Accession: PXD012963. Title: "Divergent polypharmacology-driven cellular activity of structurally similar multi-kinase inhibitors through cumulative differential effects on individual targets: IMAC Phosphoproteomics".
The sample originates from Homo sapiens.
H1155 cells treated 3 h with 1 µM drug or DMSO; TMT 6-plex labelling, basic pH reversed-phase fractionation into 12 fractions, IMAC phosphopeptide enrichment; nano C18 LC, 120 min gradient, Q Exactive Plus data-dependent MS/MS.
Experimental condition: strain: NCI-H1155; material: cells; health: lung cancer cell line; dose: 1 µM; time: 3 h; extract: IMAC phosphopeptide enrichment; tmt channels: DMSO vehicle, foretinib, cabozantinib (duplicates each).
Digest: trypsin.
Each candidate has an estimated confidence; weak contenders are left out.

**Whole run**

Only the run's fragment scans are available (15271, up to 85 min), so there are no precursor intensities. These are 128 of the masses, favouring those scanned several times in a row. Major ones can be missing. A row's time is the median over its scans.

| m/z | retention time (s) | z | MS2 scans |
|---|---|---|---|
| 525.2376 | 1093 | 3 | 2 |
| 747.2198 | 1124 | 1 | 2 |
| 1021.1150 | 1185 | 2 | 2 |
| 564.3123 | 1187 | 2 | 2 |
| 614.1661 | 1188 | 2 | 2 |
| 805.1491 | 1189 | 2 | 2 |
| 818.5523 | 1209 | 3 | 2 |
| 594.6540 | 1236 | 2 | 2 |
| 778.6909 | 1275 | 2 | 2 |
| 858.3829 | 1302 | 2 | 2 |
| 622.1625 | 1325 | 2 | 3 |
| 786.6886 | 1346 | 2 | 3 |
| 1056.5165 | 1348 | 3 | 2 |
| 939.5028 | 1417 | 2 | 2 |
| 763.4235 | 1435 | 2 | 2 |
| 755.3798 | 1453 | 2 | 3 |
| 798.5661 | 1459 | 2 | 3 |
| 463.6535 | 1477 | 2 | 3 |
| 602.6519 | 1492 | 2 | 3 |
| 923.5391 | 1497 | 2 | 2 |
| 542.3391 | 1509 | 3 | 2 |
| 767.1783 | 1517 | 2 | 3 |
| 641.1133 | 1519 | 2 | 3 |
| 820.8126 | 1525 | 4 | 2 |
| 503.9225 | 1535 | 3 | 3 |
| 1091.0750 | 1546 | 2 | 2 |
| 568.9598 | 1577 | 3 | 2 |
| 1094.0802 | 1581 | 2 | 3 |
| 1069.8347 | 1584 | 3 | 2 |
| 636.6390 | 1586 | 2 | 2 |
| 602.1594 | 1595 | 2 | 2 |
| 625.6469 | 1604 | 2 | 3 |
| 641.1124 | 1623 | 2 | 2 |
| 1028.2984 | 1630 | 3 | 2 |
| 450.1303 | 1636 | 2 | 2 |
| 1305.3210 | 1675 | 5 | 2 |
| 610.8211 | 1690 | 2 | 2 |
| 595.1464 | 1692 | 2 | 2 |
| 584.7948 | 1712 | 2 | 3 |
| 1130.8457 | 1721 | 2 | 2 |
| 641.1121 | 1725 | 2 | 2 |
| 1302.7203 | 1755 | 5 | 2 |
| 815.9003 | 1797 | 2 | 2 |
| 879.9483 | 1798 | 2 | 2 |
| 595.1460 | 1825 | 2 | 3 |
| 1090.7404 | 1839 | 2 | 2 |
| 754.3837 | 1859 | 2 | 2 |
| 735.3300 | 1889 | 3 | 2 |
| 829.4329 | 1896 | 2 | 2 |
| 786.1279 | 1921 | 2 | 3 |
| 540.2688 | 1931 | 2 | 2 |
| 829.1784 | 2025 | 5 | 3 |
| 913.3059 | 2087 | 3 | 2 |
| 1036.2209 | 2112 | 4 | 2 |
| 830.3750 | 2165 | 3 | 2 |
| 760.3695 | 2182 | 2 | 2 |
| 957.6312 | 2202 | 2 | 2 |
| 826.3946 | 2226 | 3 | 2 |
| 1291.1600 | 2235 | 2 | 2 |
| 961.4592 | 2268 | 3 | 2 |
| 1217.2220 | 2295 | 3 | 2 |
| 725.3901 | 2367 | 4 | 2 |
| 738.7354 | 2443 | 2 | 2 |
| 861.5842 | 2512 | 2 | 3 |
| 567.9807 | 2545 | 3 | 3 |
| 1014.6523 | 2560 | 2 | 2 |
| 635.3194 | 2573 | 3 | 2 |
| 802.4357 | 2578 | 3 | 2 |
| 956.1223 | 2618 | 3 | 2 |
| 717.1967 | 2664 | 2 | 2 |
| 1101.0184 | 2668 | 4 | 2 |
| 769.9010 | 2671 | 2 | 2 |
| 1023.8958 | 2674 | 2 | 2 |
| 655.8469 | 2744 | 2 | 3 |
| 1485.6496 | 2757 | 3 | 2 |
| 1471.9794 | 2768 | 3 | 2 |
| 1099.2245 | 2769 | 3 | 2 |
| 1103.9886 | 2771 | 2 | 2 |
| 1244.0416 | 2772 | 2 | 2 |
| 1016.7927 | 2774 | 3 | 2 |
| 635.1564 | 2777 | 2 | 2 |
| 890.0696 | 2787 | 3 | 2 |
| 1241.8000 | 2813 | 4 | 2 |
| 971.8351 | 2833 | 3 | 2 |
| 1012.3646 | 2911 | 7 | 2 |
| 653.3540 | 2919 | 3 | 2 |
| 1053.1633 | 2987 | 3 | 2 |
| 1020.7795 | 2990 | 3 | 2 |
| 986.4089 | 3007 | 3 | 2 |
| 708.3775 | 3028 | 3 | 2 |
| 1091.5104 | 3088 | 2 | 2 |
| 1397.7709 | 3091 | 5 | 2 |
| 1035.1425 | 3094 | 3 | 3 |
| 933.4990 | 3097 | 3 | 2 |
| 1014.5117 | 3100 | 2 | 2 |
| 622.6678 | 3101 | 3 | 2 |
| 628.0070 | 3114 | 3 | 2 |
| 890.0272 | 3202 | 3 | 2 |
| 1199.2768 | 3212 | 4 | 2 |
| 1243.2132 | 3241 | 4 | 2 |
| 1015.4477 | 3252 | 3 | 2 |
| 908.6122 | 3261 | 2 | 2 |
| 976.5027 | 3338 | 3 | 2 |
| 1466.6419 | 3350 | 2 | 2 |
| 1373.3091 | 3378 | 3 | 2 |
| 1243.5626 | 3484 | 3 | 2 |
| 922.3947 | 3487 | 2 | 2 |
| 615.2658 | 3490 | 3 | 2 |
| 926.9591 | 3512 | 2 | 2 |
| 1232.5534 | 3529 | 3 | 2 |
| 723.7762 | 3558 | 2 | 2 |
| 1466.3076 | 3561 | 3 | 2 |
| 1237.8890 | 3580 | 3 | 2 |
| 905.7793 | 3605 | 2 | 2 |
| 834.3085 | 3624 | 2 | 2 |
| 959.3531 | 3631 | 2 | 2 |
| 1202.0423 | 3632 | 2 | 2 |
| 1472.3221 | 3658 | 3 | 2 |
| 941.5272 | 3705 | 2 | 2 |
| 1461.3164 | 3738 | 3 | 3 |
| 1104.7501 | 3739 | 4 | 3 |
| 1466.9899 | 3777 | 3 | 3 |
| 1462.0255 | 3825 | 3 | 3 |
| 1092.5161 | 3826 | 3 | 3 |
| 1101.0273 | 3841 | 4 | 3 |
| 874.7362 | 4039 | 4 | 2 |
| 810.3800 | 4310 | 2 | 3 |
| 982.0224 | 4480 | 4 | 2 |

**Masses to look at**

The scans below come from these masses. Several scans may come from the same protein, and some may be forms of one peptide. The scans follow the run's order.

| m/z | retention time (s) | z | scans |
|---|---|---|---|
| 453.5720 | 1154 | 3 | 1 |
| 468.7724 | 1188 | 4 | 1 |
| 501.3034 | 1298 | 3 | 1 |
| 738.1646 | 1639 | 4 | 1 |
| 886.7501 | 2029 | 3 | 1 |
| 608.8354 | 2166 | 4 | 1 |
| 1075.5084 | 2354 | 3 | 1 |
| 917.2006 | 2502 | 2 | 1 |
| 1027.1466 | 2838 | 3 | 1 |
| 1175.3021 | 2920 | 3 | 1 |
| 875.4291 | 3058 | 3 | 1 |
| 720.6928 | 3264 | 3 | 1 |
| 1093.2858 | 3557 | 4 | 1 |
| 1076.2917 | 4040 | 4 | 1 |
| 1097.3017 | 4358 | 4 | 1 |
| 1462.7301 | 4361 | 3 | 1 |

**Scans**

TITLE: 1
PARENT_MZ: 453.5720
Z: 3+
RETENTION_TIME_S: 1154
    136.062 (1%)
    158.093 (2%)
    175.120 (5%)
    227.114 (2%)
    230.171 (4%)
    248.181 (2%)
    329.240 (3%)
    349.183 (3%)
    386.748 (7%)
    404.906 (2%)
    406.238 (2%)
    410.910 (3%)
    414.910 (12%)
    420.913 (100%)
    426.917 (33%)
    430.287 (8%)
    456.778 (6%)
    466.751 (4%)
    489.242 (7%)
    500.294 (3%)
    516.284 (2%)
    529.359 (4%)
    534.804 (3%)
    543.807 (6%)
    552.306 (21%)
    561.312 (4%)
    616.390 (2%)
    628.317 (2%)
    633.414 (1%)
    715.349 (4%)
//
Assigned peaks:
y1-NH3 158.093
y1 175.120
whole tag 230.171
b1 329.240
y3 349.183
b5++ 386.748
precursor-H3PO4+++ 420.913
b2 430.287
b7-H3PO4++ 456.778
y9-H3PO4++ 466.751
y5-H3PO4 489.242
b8-H3PO4++ 500.294
b3 529.359
b9-H3PO4++ 543.807
b4 616.390
Sequence: [TMT6plex]-VTVSRAS[Phospho]SSR (0.95)
From: Lamin-B1 (LMNB1, P20700)

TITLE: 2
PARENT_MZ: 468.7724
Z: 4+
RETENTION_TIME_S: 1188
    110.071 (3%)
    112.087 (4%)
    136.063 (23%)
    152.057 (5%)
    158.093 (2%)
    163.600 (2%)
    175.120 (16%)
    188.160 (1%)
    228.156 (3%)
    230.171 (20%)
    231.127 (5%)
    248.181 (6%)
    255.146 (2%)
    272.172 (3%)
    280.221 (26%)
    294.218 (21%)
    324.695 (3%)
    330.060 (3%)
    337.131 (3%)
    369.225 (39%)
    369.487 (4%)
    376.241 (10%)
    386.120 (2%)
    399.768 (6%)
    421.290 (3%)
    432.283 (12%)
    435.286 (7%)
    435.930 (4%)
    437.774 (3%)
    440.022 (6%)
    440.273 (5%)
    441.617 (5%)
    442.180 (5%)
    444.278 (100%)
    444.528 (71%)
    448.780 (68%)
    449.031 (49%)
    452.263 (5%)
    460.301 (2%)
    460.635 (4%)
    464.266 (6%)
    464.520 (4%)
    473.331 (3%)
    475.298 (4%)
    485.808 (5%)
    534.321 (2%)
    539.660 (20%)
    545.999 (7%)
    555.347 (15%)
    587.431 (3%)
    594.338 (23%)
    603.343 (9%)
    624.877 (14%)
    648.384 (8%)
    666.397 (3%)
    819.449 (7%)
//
Assigned peaks:
R-NH3 immonium 112.087
y1-NH3 158.093
y1 175.120
whole tag 230.171
y2-NH3 255.146
y2 272.172
b1++ 294.218
y6-H3PO4++ 324.695
y3 369.225
b6+++ 376.241
b3++ 399.768
b4++ 435.286
b8+++ 441.617
precursor-H3PO4++++ 444.278
precursor-H3PO4++++ iso1 444.528
y4-H3PO4 452.263
precursor-H2O++++ 464.266
precursor-NH3++++ 464.520
b5++ 485.808
b6-NH3++ 555.347
b1 587.431
y11-H3PO4++ 594.338
y6-H3PO4 648.384
Sequence: [TMT6plex]-K[TMT6plex]PNATRPVT[Phospho]PPR (0.98)
From: Serine/threonine-protein phosphatase PP1-gamma catalytic subunit (PPP1CC, P36873)

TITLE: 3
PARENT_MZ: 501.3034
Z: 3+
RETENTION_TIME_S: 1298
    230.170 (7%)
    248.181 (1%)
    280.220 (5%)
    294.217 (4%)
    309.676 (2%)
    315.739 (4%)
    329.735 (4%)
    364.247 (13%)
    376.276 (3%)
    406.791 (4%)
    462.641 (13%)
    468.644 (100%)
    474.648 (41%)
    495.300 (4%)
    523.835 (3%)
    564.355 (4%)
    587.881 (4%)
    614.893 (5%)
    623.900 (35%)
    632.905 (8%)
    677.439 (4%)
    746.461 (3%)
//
Assigned peaks:
whole tag 230.170
b1++ 294.217
b2++ 329.735
b3-H3PO4++ 364.247
y1 376.276
precursor-H3PO4+++ 468.644
precursor-H2O+++ 495.300
y3 564.355
y4 677.439
y5-H3PO4 746.461
Sequence: [TMT6plex]-K[TMT6plex]AS[Phospho]ITSK[TMT6plex] (0.80); alternatively [TMT6plex]-K[TMT6plex]AS[Phospho]LTSK[TMT6plex] (0.05)
The sequence fits with Ile and with Leu.
From: Biorientation of chromosomes in cell division protein 1-like 1 (BOD1L1, Q8NFC6) (or a close relative)

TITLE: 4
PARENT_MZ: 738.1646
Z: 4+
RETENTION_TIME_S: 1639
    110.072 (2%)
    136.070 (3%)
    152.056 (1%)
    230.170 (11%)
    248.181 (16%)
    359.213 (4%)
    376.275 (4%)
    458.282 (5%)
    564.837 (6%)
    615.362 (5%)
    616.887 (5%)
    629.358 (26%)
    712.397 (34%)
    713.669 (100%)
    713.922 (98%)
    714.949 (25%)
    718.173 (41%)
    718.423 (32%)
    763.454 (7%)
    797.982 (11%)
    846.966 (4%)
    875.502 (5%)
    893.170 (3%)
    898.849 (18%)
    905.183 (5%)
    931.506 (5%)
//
Assigned peaks:
whole tag 230.170
b1 359.213
y1 376.275
b2 458.282
b6++ 564.837
y7++ 616.887
b7++ 629.358
b9-H3PO4++ 712.397
precursor-H3PO4++++ 713.669
precursor-H3PO4++++ iso1 713.922
y9++ 714.949
y11-H3PO4++ 797.982
y11++ 846.966
y6 875.502
Sequence: [TMT6plex]-EVPSK[TMT6plex]EEPS[Phospho]PVK[TMT6plex]AEVAEK[TMT6plex] (0.90)
From: Microtubule-associated protein 1B (MAP1B, P46821)

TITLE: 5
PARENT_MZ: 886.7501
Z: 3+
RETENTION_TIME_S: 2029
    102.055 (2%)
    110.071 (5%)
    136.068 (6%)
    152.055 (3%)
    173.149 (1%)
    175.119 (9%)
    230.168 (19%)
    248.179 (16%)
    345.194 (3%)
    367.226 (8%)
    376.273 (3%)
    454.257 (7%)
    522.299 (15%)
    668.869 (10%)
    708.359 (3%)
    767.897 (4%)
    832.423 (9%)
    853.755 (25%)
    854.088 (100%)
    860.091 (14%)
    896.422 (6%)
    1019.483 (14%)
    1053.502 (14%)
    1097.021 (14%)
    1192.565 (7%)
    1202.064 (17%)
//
Assigned peaks:
E immonium 102.055
H immonium 110.071
y1 175.119
whole tag 230.168
b1 367.226
b2 454.257
y4 522.299
y10++ 668.869
y6 708.359
y12-H3PO4++ 767.897
y13-H3PO4++ 832.423
precursor-H3PO4+++ 853.755
precursor-H3PO4+++ iso1 854.088
b6 896.422
b15-H3PO4++ 1019.483
y17-H3PO4++ 1053.502
y18-H3PO4++ 1097.021
Sequence: [TMT6plex]-HSPTEDEES[Phospho]AK[TMT6plex]AEADAYIR picked at isotope +1 (0.90)
From: Microtubule-associated protein 1B (MAP1B, P46821)

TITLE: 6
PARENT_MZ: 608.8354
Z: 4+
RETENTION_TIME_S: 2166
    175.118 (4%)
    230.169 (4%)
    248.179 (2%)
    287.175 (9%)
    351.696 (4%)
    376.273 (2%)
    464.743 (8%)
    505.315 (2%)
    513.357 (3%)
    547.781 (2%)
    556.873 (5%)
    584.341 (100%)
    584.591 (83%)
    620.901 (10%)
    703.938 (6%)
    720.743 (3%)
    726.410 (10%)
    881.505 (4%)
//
Assigned peaks:
y1 175.118
whole tag 230.169
y4++ 287.175
y5++ 351.696
y7++ 464.743
b3 513.357
y9-H3PO4++ 547.781
b6++ 556.873
precursor-H3PO4++++ 584.341
precursor-H3PO4++++ iso1 584.591
b7++ 620.901
b9-H3PO4++ 703.938
b12-H3PO4++ 881.505
Sequence: [TMT6plex]-LGILEK[TMT6plex]QPS[Phospho]PEEIRER (0.90)
From: Protein PRRC2C (PRRC2C, Q9Y520)

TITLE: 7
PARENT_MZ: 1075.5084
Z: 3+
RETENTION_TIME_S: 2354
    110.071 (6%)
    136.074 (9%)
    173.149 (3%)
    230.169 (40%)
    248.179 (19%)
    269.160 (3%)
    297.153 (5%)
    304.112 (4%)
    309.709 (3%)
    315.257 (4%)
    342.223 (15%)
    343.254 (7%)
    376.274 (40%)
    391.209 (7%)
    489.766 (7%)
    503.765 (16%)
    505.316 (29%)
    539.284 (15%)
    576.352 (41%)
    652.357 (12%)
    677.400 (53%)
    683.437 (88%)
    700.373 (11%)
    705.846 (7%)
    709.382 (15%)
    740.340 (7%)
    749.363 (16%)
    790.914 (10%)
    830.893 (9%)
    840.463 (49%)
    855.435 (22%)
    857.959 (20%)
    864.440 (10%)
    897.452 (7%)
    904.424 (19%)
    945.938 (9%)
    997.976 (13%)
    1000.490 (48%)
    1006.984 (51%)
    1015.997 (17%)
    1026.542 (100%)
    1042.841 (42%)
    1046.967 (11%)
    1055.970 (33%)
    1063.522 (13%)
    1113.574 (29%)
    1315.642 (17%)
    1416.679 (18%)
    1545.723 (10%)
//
Assigned peaks:
Y immonium 136.074
whole tag 230.169
internal PQA 297.153
internal TSD 304.112
a1 315.257
b4-H3PO4++ 342.223
b1 343.254
y1 376.274
b4++ 391.209
b6++ 503.765
y2 505.316
b7++ 539.284
y3 576.352
y4 677.400
b4-H3PO4 683.437
b10-H2O++ 705.846
b11-H3PO4++ 709.382
b11-H2O++ 749.363
b12-H3PO4++ 790.914
b12-H2O++ 830.893
y5 840.463
b13-H3PO4++ 855.435
b13++ 904.424
b14-H2O++ 945.938
y6 1000.490
b16-H3PO4++ 1006.984
b16-H2O++ 1046.967
b16++ 1055.970
b17-H3PO4++ 1063.522
y7 1113.574
y9 1315.642
y10 1416.679
y11 1545.723
Sequence: [TMT6plex]-ITRT[Phospho]PQASTYSYETSDLC[Carbamidomethyl]YTAEK[TMT6plex] picked at isotope +1 (0.85); alternatively [TMT6plex]-IT[Phospho]RTPQASTYSYETSDLC[Carbamidomethyl]YTAEK[TMT6plex] picked at isotope +1 (0.10)
Localization is not certain.
From: Microtubule-associated protein 1B (MAP1B, P46821)

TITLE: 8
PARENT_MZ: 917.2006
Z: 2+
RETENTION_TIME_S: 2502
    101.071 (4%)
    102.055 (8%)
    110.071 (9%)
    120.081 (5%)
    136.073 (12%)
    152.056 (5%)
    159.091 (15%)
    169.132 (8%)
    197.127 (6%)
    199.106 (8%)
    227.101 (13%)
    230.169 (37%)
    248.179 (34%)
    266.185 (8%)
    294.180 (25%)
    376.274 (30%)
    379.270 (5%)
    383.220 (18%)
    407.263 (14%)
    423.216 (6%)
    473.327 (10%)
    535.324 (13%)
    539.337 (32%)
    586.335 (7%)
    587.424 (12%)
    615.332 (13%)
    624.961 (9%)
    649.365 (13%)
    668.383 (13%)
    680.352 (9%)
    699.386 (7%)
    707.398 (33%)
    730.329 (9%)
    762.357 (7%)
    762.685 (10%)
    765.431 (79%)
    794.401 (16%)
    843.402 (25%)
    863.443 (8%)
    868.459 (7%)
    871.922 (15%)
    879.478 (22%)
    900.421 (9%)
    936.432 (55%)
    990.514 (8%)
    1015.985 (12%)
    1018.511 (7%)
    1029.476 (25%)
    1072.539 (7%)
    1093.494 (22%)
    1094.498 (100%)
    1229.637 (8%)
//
Assigned peaks: none
Sequence: unassigned

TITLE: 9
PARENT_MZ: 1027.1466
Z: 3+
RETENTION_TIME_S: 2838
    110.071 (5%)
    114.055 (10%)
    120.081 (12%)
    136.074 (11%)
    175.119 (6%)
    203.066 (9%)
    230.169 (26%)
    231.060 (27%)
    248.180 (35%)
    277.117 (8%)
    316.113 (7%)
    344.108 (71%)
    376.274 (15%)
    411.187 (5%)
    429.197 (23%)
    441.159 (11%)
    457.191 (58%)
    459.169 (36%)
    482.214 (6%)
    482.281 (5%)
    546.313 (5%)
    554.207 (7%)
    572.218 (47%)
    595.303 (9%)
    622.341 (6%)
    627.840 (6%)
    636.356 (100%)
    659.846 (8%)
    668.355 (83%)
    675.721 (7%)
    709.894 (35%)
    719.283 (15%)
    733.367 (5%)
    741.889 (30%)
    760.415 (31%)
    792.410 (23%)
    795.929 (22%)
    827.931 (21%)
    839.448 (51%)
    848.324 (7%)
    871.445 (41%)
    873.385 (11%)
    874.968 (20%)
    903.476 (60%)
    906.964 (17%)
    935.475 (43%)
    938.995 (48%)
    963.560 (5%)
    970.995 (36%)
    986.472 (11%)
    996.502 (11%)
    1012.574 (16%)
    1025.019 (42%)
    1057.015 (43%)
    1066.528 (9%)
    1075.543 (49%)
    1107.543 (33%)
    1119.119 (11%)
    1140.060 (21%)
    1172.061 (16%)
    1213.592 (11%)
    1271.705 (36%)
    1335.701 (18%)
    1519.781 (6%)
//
Assigned peaks:
b1 114.055
F immonium 120.081
Y immonium 136.074
whole tag 230.169
y1 376.274
y6++ 482.281
y7++ 546.313
y9-CH4SO++ 636.356
y9-NH3++ 659.846
y9++ 668.355
y6 963.560
y9-CH4SO 1271.705
y9 1335.701
Sequence: [Acetyl]-ADEIDFTTGDAGASSTYPM[Oxidation]QC[Carbamidomethyl]SALRK[TMT6plex] (0.60); alternatively none of these (0.40)
From: Eukaryotic translation initiation factor 5A-2 (EIF5A2, Q9GZV4), if the peptide is right

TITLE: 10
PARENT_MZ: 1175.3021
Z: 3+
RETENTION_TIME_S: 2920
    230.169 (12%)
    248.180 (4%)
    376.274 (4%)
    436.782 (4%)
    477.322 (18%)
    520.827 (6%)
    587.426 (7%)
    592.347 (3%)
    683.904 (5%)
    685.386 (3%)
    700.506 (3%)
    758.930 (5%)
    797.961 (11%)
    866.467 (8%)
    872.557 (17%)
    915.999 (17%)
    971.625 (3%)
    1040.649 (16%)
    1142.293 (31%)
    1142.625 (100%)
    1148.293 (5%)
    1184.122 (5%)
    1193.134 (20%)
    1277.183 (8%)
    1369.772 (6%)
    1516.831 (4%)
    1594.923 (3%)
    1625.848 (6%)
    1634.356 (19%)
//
Assigned peaks:
whole tag 230.169
y1 376.274
b4++ 436.782
y2 477.322
b6-H3PO4++ 520.827
b1 587.426
y3 592.347
b9-H3PO4++ 683.904
y8++ 685.386
b2 700.506
b11-H3PO4++ 797.961
y11++ 866.467
b4 872.557
y12++ 915.999
b5 971.625
b6-H3PO4 1040.649
y17-H2O++ 1184.122
y17++ 1193.134
y19-H3PO4++ 1277.183
y8 1369.772
y9 1516.831
b11-H3PO4 1594.923
Sequence: [TMT6plex]-K[TMT6plex]LGDVS[Phospho]PTQIDVSQFGSFK[TMT6plex]EDTK[TMT6plex] picked at isotope +1 (0.99)
From: Microtubule-associated protein 1B (MAP1B, P46821)

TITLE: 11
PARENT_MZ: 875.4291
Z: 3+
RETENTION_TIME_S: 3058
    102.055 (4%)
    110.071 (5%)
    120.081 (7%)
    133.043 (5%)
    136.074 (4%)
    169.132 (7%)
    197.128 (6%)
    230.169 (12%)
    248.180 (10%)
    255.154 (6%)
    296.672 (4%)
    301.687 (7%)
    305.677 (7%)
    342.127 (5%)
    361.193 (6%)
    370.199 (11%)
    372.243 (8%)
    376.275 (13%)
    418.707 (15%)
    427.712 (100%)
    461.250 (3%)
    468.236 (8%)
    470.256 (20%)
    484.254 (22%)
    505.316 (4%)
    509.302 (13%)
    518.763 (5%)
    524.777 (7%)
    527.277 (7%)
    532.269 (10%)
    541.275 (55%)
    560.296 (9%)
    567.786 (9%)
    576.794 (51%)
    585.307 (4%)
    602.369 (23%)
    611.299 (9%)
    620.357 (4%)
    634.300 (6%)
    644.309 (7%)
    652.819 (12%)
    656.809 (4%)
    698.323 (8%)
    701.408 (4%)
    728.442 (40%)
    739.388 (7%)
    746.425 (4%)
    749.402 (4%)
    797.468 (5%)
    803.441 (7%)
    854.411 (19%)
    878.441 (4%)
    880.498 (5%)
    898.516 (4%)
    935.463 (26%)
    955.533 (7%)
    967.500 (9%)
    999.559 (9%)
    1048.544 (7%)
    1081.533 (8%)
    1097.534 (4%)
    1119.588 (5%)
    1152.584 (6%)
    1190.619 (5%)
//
Assigned peaks:
E immonium 102.055
H immonium 110.071
F immonium 120.081
C(cam) immonium 133.043
internal PV-CO 169.132
internal PV 197.128
whole tag 230.169
b3++ 255.154
b4-H2O++ 296.672
b4++ 305.677
b5-H2O++ 361.193
b5++ 370.199
b2 372.243
b6-H2O++ 418.707
b6++ 427.712
b7++ 484.254
b3 509.302
b8-H2O++ 532.269
b8++ 541.275
b9-H2O++ 567.786
b9++ 576.794
b10++ 656.809
b11-H2O++ 698.323
y6 728.442
b5 739.388
y7-H3PO4 797.468
b6 854.411
y8-H3PO4 898.516
b7 967.500
y9-H3PO4 999.559
b8 1081.533
y9 1097.534
b9 1152.584
Sequence: [TMT6plex]-AAHTEDINAC[Carbamidomethyl]TLTTS[Phospho]PRLPVF picked at isotope +1 (0.95)
From: RAF proto-oncogene serine/threonine-protein kinase (RAF1, P04049)

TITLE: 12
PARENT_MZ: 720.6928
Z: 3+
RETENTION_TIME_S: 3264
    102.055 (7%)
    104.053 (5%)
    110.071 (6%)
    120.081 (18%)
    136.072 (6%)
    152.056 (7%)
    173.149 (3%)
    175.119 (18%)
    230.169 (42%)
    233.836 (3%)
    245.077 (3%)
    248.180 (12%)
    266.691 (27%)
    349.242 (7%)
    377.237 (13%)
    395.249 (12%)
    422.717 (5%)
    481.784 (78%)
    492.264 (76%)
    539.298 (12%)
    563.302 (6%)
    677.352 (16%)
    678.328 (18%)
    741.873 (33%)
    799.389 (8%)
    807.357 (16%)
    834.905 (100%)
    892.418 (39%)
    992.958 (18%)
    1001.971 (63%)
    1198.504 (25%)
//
Assigned peaks:
E immonium 102.055
M immonium 104.053
F immonium 120.081
y1 175.119
whole tag 230.169
internal DE 245.077
y2++ 266.691
a1 349.242
b1 377.237
y6++ 481.784
b2 492.264
y7++ 539.298
b3 563.302
y9++ 677.352
b4 678.328
y10++ 741.873
y11++ 799.389
y12++ 834.905
y13++ 892.418
b8 1198.504
Sequence: [TMT6plex]-FN[Deamidated]ADEFEDMVAEK[TMT6plex]R (0.99)
From: Large ribosomal subunit protein uL16 (RPL10, P27635)

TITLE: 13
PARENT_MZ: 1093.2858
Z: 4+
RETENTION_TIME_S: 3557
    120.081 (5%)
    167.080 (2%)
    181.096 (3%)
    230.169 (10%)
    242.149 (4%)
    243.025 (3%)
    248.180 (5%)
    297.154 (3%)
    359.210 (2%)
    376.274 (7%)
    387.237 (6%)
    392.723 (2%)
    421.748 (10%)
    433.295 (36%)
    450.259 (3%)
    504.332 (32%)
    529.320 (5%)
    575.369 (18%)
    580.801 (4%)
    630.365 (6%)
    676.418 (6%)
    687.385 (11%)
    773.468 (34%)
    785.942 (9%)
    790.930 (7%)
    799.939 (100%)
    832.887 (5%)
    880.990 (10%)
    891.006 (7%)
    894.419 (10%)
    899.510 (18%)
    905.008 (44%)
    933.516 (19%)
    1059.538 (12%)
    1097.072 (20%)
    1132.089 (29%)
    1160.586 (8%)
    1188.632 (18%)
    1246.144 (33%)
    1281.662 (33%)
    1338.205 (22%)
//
Assigned peaks:
F immonium 120.081
whole tag 230.169
b1 359.210
y1 376.274
y6++ 387.237
y7-H3PO4++ 421.748
y2 433.295
y8-H3PO4++ 450.259
y3 504.332
b3 529.320
y4 575.369
y10-H3PO4++ 580.801
b4 630.365
y5 676.418
b5 687.385
y6 773.468
b12-H2O++ 790.930
b12++ 799.939
y8-H3PO4 899.510
b14++ 905.008
b15++ 933.516
y9-H3PO4 1059.538
b18++ 1097.072
y10-H3PO4 1160.586
Sequence: [TMT6plex]-EGITGPPADSSK[TMT6plex]PIGPDDAIDALSSDFTC[Carbamidomethyl]GS[Phospho]PTAAGK[TMT6plex] (0.99)
From: Calpastatin (CAST, P20810)

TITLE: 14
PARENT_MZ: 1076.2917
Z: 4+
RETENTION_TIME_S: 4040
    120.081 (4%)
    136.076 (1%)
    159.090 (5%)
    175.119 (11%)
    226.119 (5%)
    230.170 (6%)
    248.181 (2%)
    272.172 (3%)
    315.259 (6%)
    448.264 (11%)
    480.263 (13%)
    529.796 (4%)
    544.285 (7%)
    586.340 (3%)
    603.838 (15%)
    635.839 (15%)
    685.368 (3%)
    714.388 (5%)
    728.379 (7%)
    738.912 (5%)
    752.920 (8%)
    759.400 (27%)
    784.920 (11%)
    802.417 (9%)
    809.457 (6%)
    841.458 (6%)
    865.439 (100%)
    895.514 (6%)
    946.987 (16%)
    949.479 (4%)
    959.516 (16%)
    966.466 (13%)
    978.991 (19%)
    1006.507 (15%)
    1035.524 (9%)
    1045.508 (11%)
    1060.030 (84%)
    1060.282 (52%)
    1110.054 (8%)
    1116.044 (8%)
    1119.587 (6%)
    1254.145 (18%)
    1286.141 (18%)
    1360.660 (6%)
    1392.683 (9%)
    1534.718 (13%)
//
Assigned peaks:
W immonium 159.090
y1 175.119
whole tag 230.170
a1 315.259
b6++ 480.263
b7++ 529.796
b9++ 635.839
internal DPDK[TMT6plex] 685.368
b11++ 728.379
y11++ 759.400
b12++ 784.920
b13++ 841.458
y13++ 865.439
b6-CH4SO 895.514
b6 959.516
y15++ 966.466
b15++ 978.991
b16++ 1035.524
y9 1045.508
y17++ 1116.044
b20++ 1286.141
Sequence: [TMT6plex]-IM[Oxidation]RPTDVPDQGLLC[Carbamidomethyl]DLLWSDPDK[TMT6plex]DVLGWGENDR picked at isotope +2 (0.90)
From: Serine/threonine-protein phosphatase PP1-gamma catalytic subunit (PPP1CC, P36873)

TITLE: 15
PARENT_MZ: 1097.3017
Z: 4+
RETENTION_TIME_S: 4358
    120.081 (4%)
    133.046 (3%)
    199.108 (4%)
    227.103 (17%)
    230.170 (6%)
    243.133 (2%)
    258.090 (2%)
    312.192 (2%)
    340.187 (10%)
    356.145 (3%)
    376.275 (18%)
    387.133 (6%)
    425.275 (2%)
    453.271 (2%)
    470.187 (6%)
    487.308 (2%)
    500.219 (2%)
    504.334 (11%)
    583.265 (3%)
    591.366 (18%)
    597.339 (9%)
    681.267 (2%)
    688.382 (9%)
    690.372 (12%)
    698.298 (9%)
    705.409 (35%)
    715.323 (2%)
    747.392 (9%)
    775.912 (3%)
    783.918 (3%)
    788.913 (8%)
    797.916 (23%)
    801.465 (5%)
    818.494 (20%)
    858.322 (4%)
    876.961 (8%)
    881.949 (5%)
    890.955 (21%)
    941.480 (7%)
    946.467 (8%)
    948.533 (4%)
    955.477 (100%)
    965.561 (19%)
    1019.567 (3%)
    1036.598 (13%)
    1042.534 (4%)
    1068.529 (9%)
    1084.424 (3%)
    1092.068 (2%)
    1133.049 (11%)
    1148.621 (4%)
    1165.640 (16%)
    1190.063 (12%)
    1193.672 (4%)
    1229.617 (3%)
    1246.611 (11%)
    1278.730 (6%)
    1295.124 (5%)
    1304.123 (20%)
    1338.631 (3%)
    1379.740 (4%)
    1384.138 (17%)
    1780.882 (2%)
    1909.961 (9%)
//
Assigned peaks:
F immonium 120.081
internal EP-CO 199.108
internal EP 227.103
whole tag 230.170
internal EL 243.133
internal C[Carbamidomethyl]P 258.090
internal PEL 340.187
internal EPE 356.145
y1 376.275
internal C[Carbamidomethyl]PE 387.133
internal PELI 453.271
internal PEEN 470.187
y2-NH3 487.308
internal C[Carbamidomethyl]PEL 500.219
y2 504.334
y3 591.366
b6++ 597.339
y4-NH3 688.382
b8++ 690.372
internal PEENLD 698.298
y4 705.409
b9++ 747.392
b10-H2O++ 788.913
b10++ 797.916
y5-NH3 801.465
y5 818.494
b11-H2O++ 881.949
b11++ 890.955
b12-H2O++ 946.467
y6-NH3 948.533
b12++ 955.477
y6 965.561
y7-NH3 1019.567
y7 1036.598
b14++ 1068.529
b15++ 1133.049
y8-NH3 1148.621
y8 1165.640
b16++ 1190.063
b6 1193.672
b17++ 1246.611
y9 1278.730
b18-H2O++ 1295.124
b18++ 1304.123
b8 1379.740
b19++ 1384.138
b12 1909.961
Sequence: [TMT6plex]-WK[TMT6plex]GFTDADNTWEPEENLDC[Carbamidomethyl]PELIEAFLNSQK[TMT6plex] picked at isotope +2 (0.99)
From: Chromobox protein homolog 3 (CBX3, Q13185)

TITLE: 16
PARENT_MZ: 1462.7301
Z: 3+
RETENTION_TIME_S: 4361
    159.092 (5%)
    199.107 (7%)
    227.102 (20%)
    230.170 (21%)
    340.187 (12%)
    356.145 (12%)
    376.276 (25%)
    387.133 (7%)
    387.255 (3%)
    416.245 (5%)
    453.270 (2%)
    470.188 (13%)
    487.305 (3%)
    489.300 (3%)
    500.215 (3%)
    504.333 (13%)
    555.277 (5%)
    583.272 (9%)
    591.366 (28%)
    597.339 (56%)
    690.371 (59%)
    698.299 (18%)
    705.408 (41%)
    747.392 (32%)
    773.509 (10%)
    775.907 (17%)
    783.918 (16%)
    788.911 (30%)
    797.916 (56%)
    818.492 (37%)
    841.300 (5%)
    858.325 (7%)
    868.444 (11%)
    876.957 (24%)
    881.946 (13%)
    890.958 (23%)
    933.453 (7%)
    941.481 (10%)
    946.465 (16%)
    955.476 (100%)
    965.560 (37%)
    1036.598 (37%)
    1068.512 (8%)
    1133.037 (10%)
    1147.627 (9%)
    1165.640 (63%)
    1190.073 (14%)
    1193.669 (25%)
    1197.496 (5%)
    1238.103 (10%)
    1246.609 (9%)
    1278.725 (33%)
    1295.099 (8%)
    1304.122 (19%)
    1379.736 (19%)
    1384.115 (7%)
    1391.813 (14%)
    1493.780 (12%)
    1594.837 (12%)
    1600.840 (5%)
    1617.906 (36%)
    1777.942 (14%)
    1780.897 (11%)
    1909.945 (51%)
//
Assigned peaks:
W immonium 159.092
internal EP-CO 199.107
internal EP 227.102
whole tag 230.170
internal PEL 340.187
internal EPE 356.145
y1 376.276
internal C[Carbamidomethyl]PE 387.133
b2++ 387.255
b1 416.245
internal PELI 453.270
internal PEEN 470.188
y2-NH3 487.305
b4++ 489.300
internal C[Carbamidomethyl]PEL 500.215
y2 504.333
internal PEENL 583.272
y3 591.366
b6++ 597.339
b8++ 690.371
internal PEENLD 698.299
y4 705.408
b9++ 747.392
b2 773.509
b10-H2O++ 788.911
b10++ 797.916
y5 818.492
b11-H2O++ 881.946
b11++ 890.958
b12-H2O++ 946.465
b12++ 955.476
y6 965.560
y7 1036.598
b15++ 1133.037
y8-H2O 1147.627
y8 1165.640
b16++ 1190.073
b6 1193.669
b17++ 1246.609
y9 1278.725
b18++ 1304.122
b8 1379.736
y10 1391.813
b9 1493.780
b10 1594.837
y12 1617.906
y13 1777.942
b11 1780.897
b12 1909.945
Sequence: [TMT6plex]-WK[TMT6plex]GFTDADNTWEPEENLDC[Carbamidomethyl]PELIEAFLNSQK[TMT6plex] picked at isotope +2 (0.99)
From: Chromobox protein homolog 3 (CBX3, Q13185)

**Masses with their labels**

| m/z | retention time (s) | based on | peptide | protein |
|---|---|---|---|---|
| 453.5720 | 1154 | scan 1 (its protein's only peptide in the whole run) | [TMT6plex]-VTVSRAS[Phospho]SSR | LMNB1 (rests on one peptide) |
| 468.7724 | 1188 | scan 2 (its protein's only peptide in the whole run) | [TMT6plex]-K[TMT6plex]PNATRPVT[Phospho]PPR | PPP1CC (rests on one peptide) |
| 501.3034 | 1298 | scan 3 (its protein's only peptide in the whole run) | [TMT6plex]-K[TMT6plex]AS[Phospho]ITSK[TMT6plex] (I or L uncertain) | BOD1L1 (or a close relative) (rests on one peptide) |
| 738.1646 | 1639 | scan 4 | [TMT6plex]-EVPSK[TMT6plex]EEPS[Phospho]PVK[TMT6plex]AEVAEK[TMT6plex] | MAP1B |
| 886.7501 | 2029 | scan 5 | [TMT6plex]-HSPTEDEES[Phospho]AK[TMT6plex]AEADAYIR picked at isotope +1 | MAP1B |
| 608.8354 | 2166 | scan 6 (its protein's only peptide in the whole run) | [TMT6plex]-LGILEK[TMT6plex]QPS[Phospho]PEEIRER | PRRC2C (rests on one peptide) |
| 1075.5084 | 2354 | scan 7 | [TMT6plex]-ITRT[Phospho]PQASTYSYETSDLC[Carbamidomethyl]YTAEK[TMT6plex] picked at isotope +1 (site uncertain) | MAP1B |
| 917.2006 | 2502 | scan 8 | unassigned | - |
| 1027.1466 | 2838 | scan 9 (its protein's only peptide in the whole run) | [Acetyl]-ADEIDFTTGDAGASSTYPM[Oxidation]QC[Carbamidomethyl]SALRK[TMT6plex] (uncertain) | EIF5A2, if the peptide is right (rests on one peptide) |
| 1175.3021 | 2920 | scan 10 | [TMT6plex]-K[TMT6plex]LGDVS[Phospho]PTQIDVSQFGSFK[TMT6plex]EDTK[TMT6plex] picked at isotope +1 | MAP1B |
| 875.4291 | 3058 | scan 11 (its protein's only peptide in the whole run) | [TMT6plex]-AAHTEDINAC[Carbamidomethyl]TLTTS[Phospho]PRLPVF picked at isotope +1 | RAF1 (rests on one peptide) |
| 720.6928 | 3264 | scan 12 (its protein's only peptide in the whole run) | [TMT6plex]-FN[Deamidated]ADEFEDMVAEK[TMT6plex]R | RPL10 (rests on one peptide) |
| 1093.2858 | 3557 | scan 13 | [TMT6plex]-EGITGPPADSSK[TMT6plex]PIGPDDAIDALSSDFTC[Carbamidomethyl]GS[Phospho]PTAAGK[TMT6plex] | CAST |
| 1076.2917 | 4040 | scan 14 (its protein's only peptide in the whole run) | [TMT6plex]-IM[Oxidation]RPTDVPDQGLLC[Carbamidomethyl]DLLWSDPDK[TMT6plex]DVLGWGENDR picked at isotope +2 | PPP1CC (rests on one peptide) |
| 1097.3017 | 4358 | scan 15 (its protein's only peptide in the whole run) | [TMT6plex]-WK[TMT6plex]GFTDADNTWEPEENLDC[Carbamidomethyl]PELIEAFLNSQK[TMT6plex] picked at isotope +2 | CBX3 (rests on one peptide) |
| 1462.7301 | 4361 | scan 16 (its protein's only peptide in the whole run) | [TMT6plex]-WK[TMT6plex]GFTDADNTWEPEENLDC[Carbamidomethyl]PELIEAFLNSQK[TMT6plex] picked at isotope +2 | CBX3 (rests on one peptide) |

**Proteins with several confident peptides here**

- Scans 2 and 14: 2 peptides of Serine/threonine-protein phosphatase PP1-gamma catalytic subunit (PPP1CC, P36873). These scans cover residues 189-221 and 303-314 of its 323 residues.
- Scans 4, 5, 7 and 10: 4 peptides of Microtubule-associated protein 1B (MAP1B, P46821). These scans cover residues 606-623, 969-987, 1496-1518 and 2048-2070 of its 2468 residues.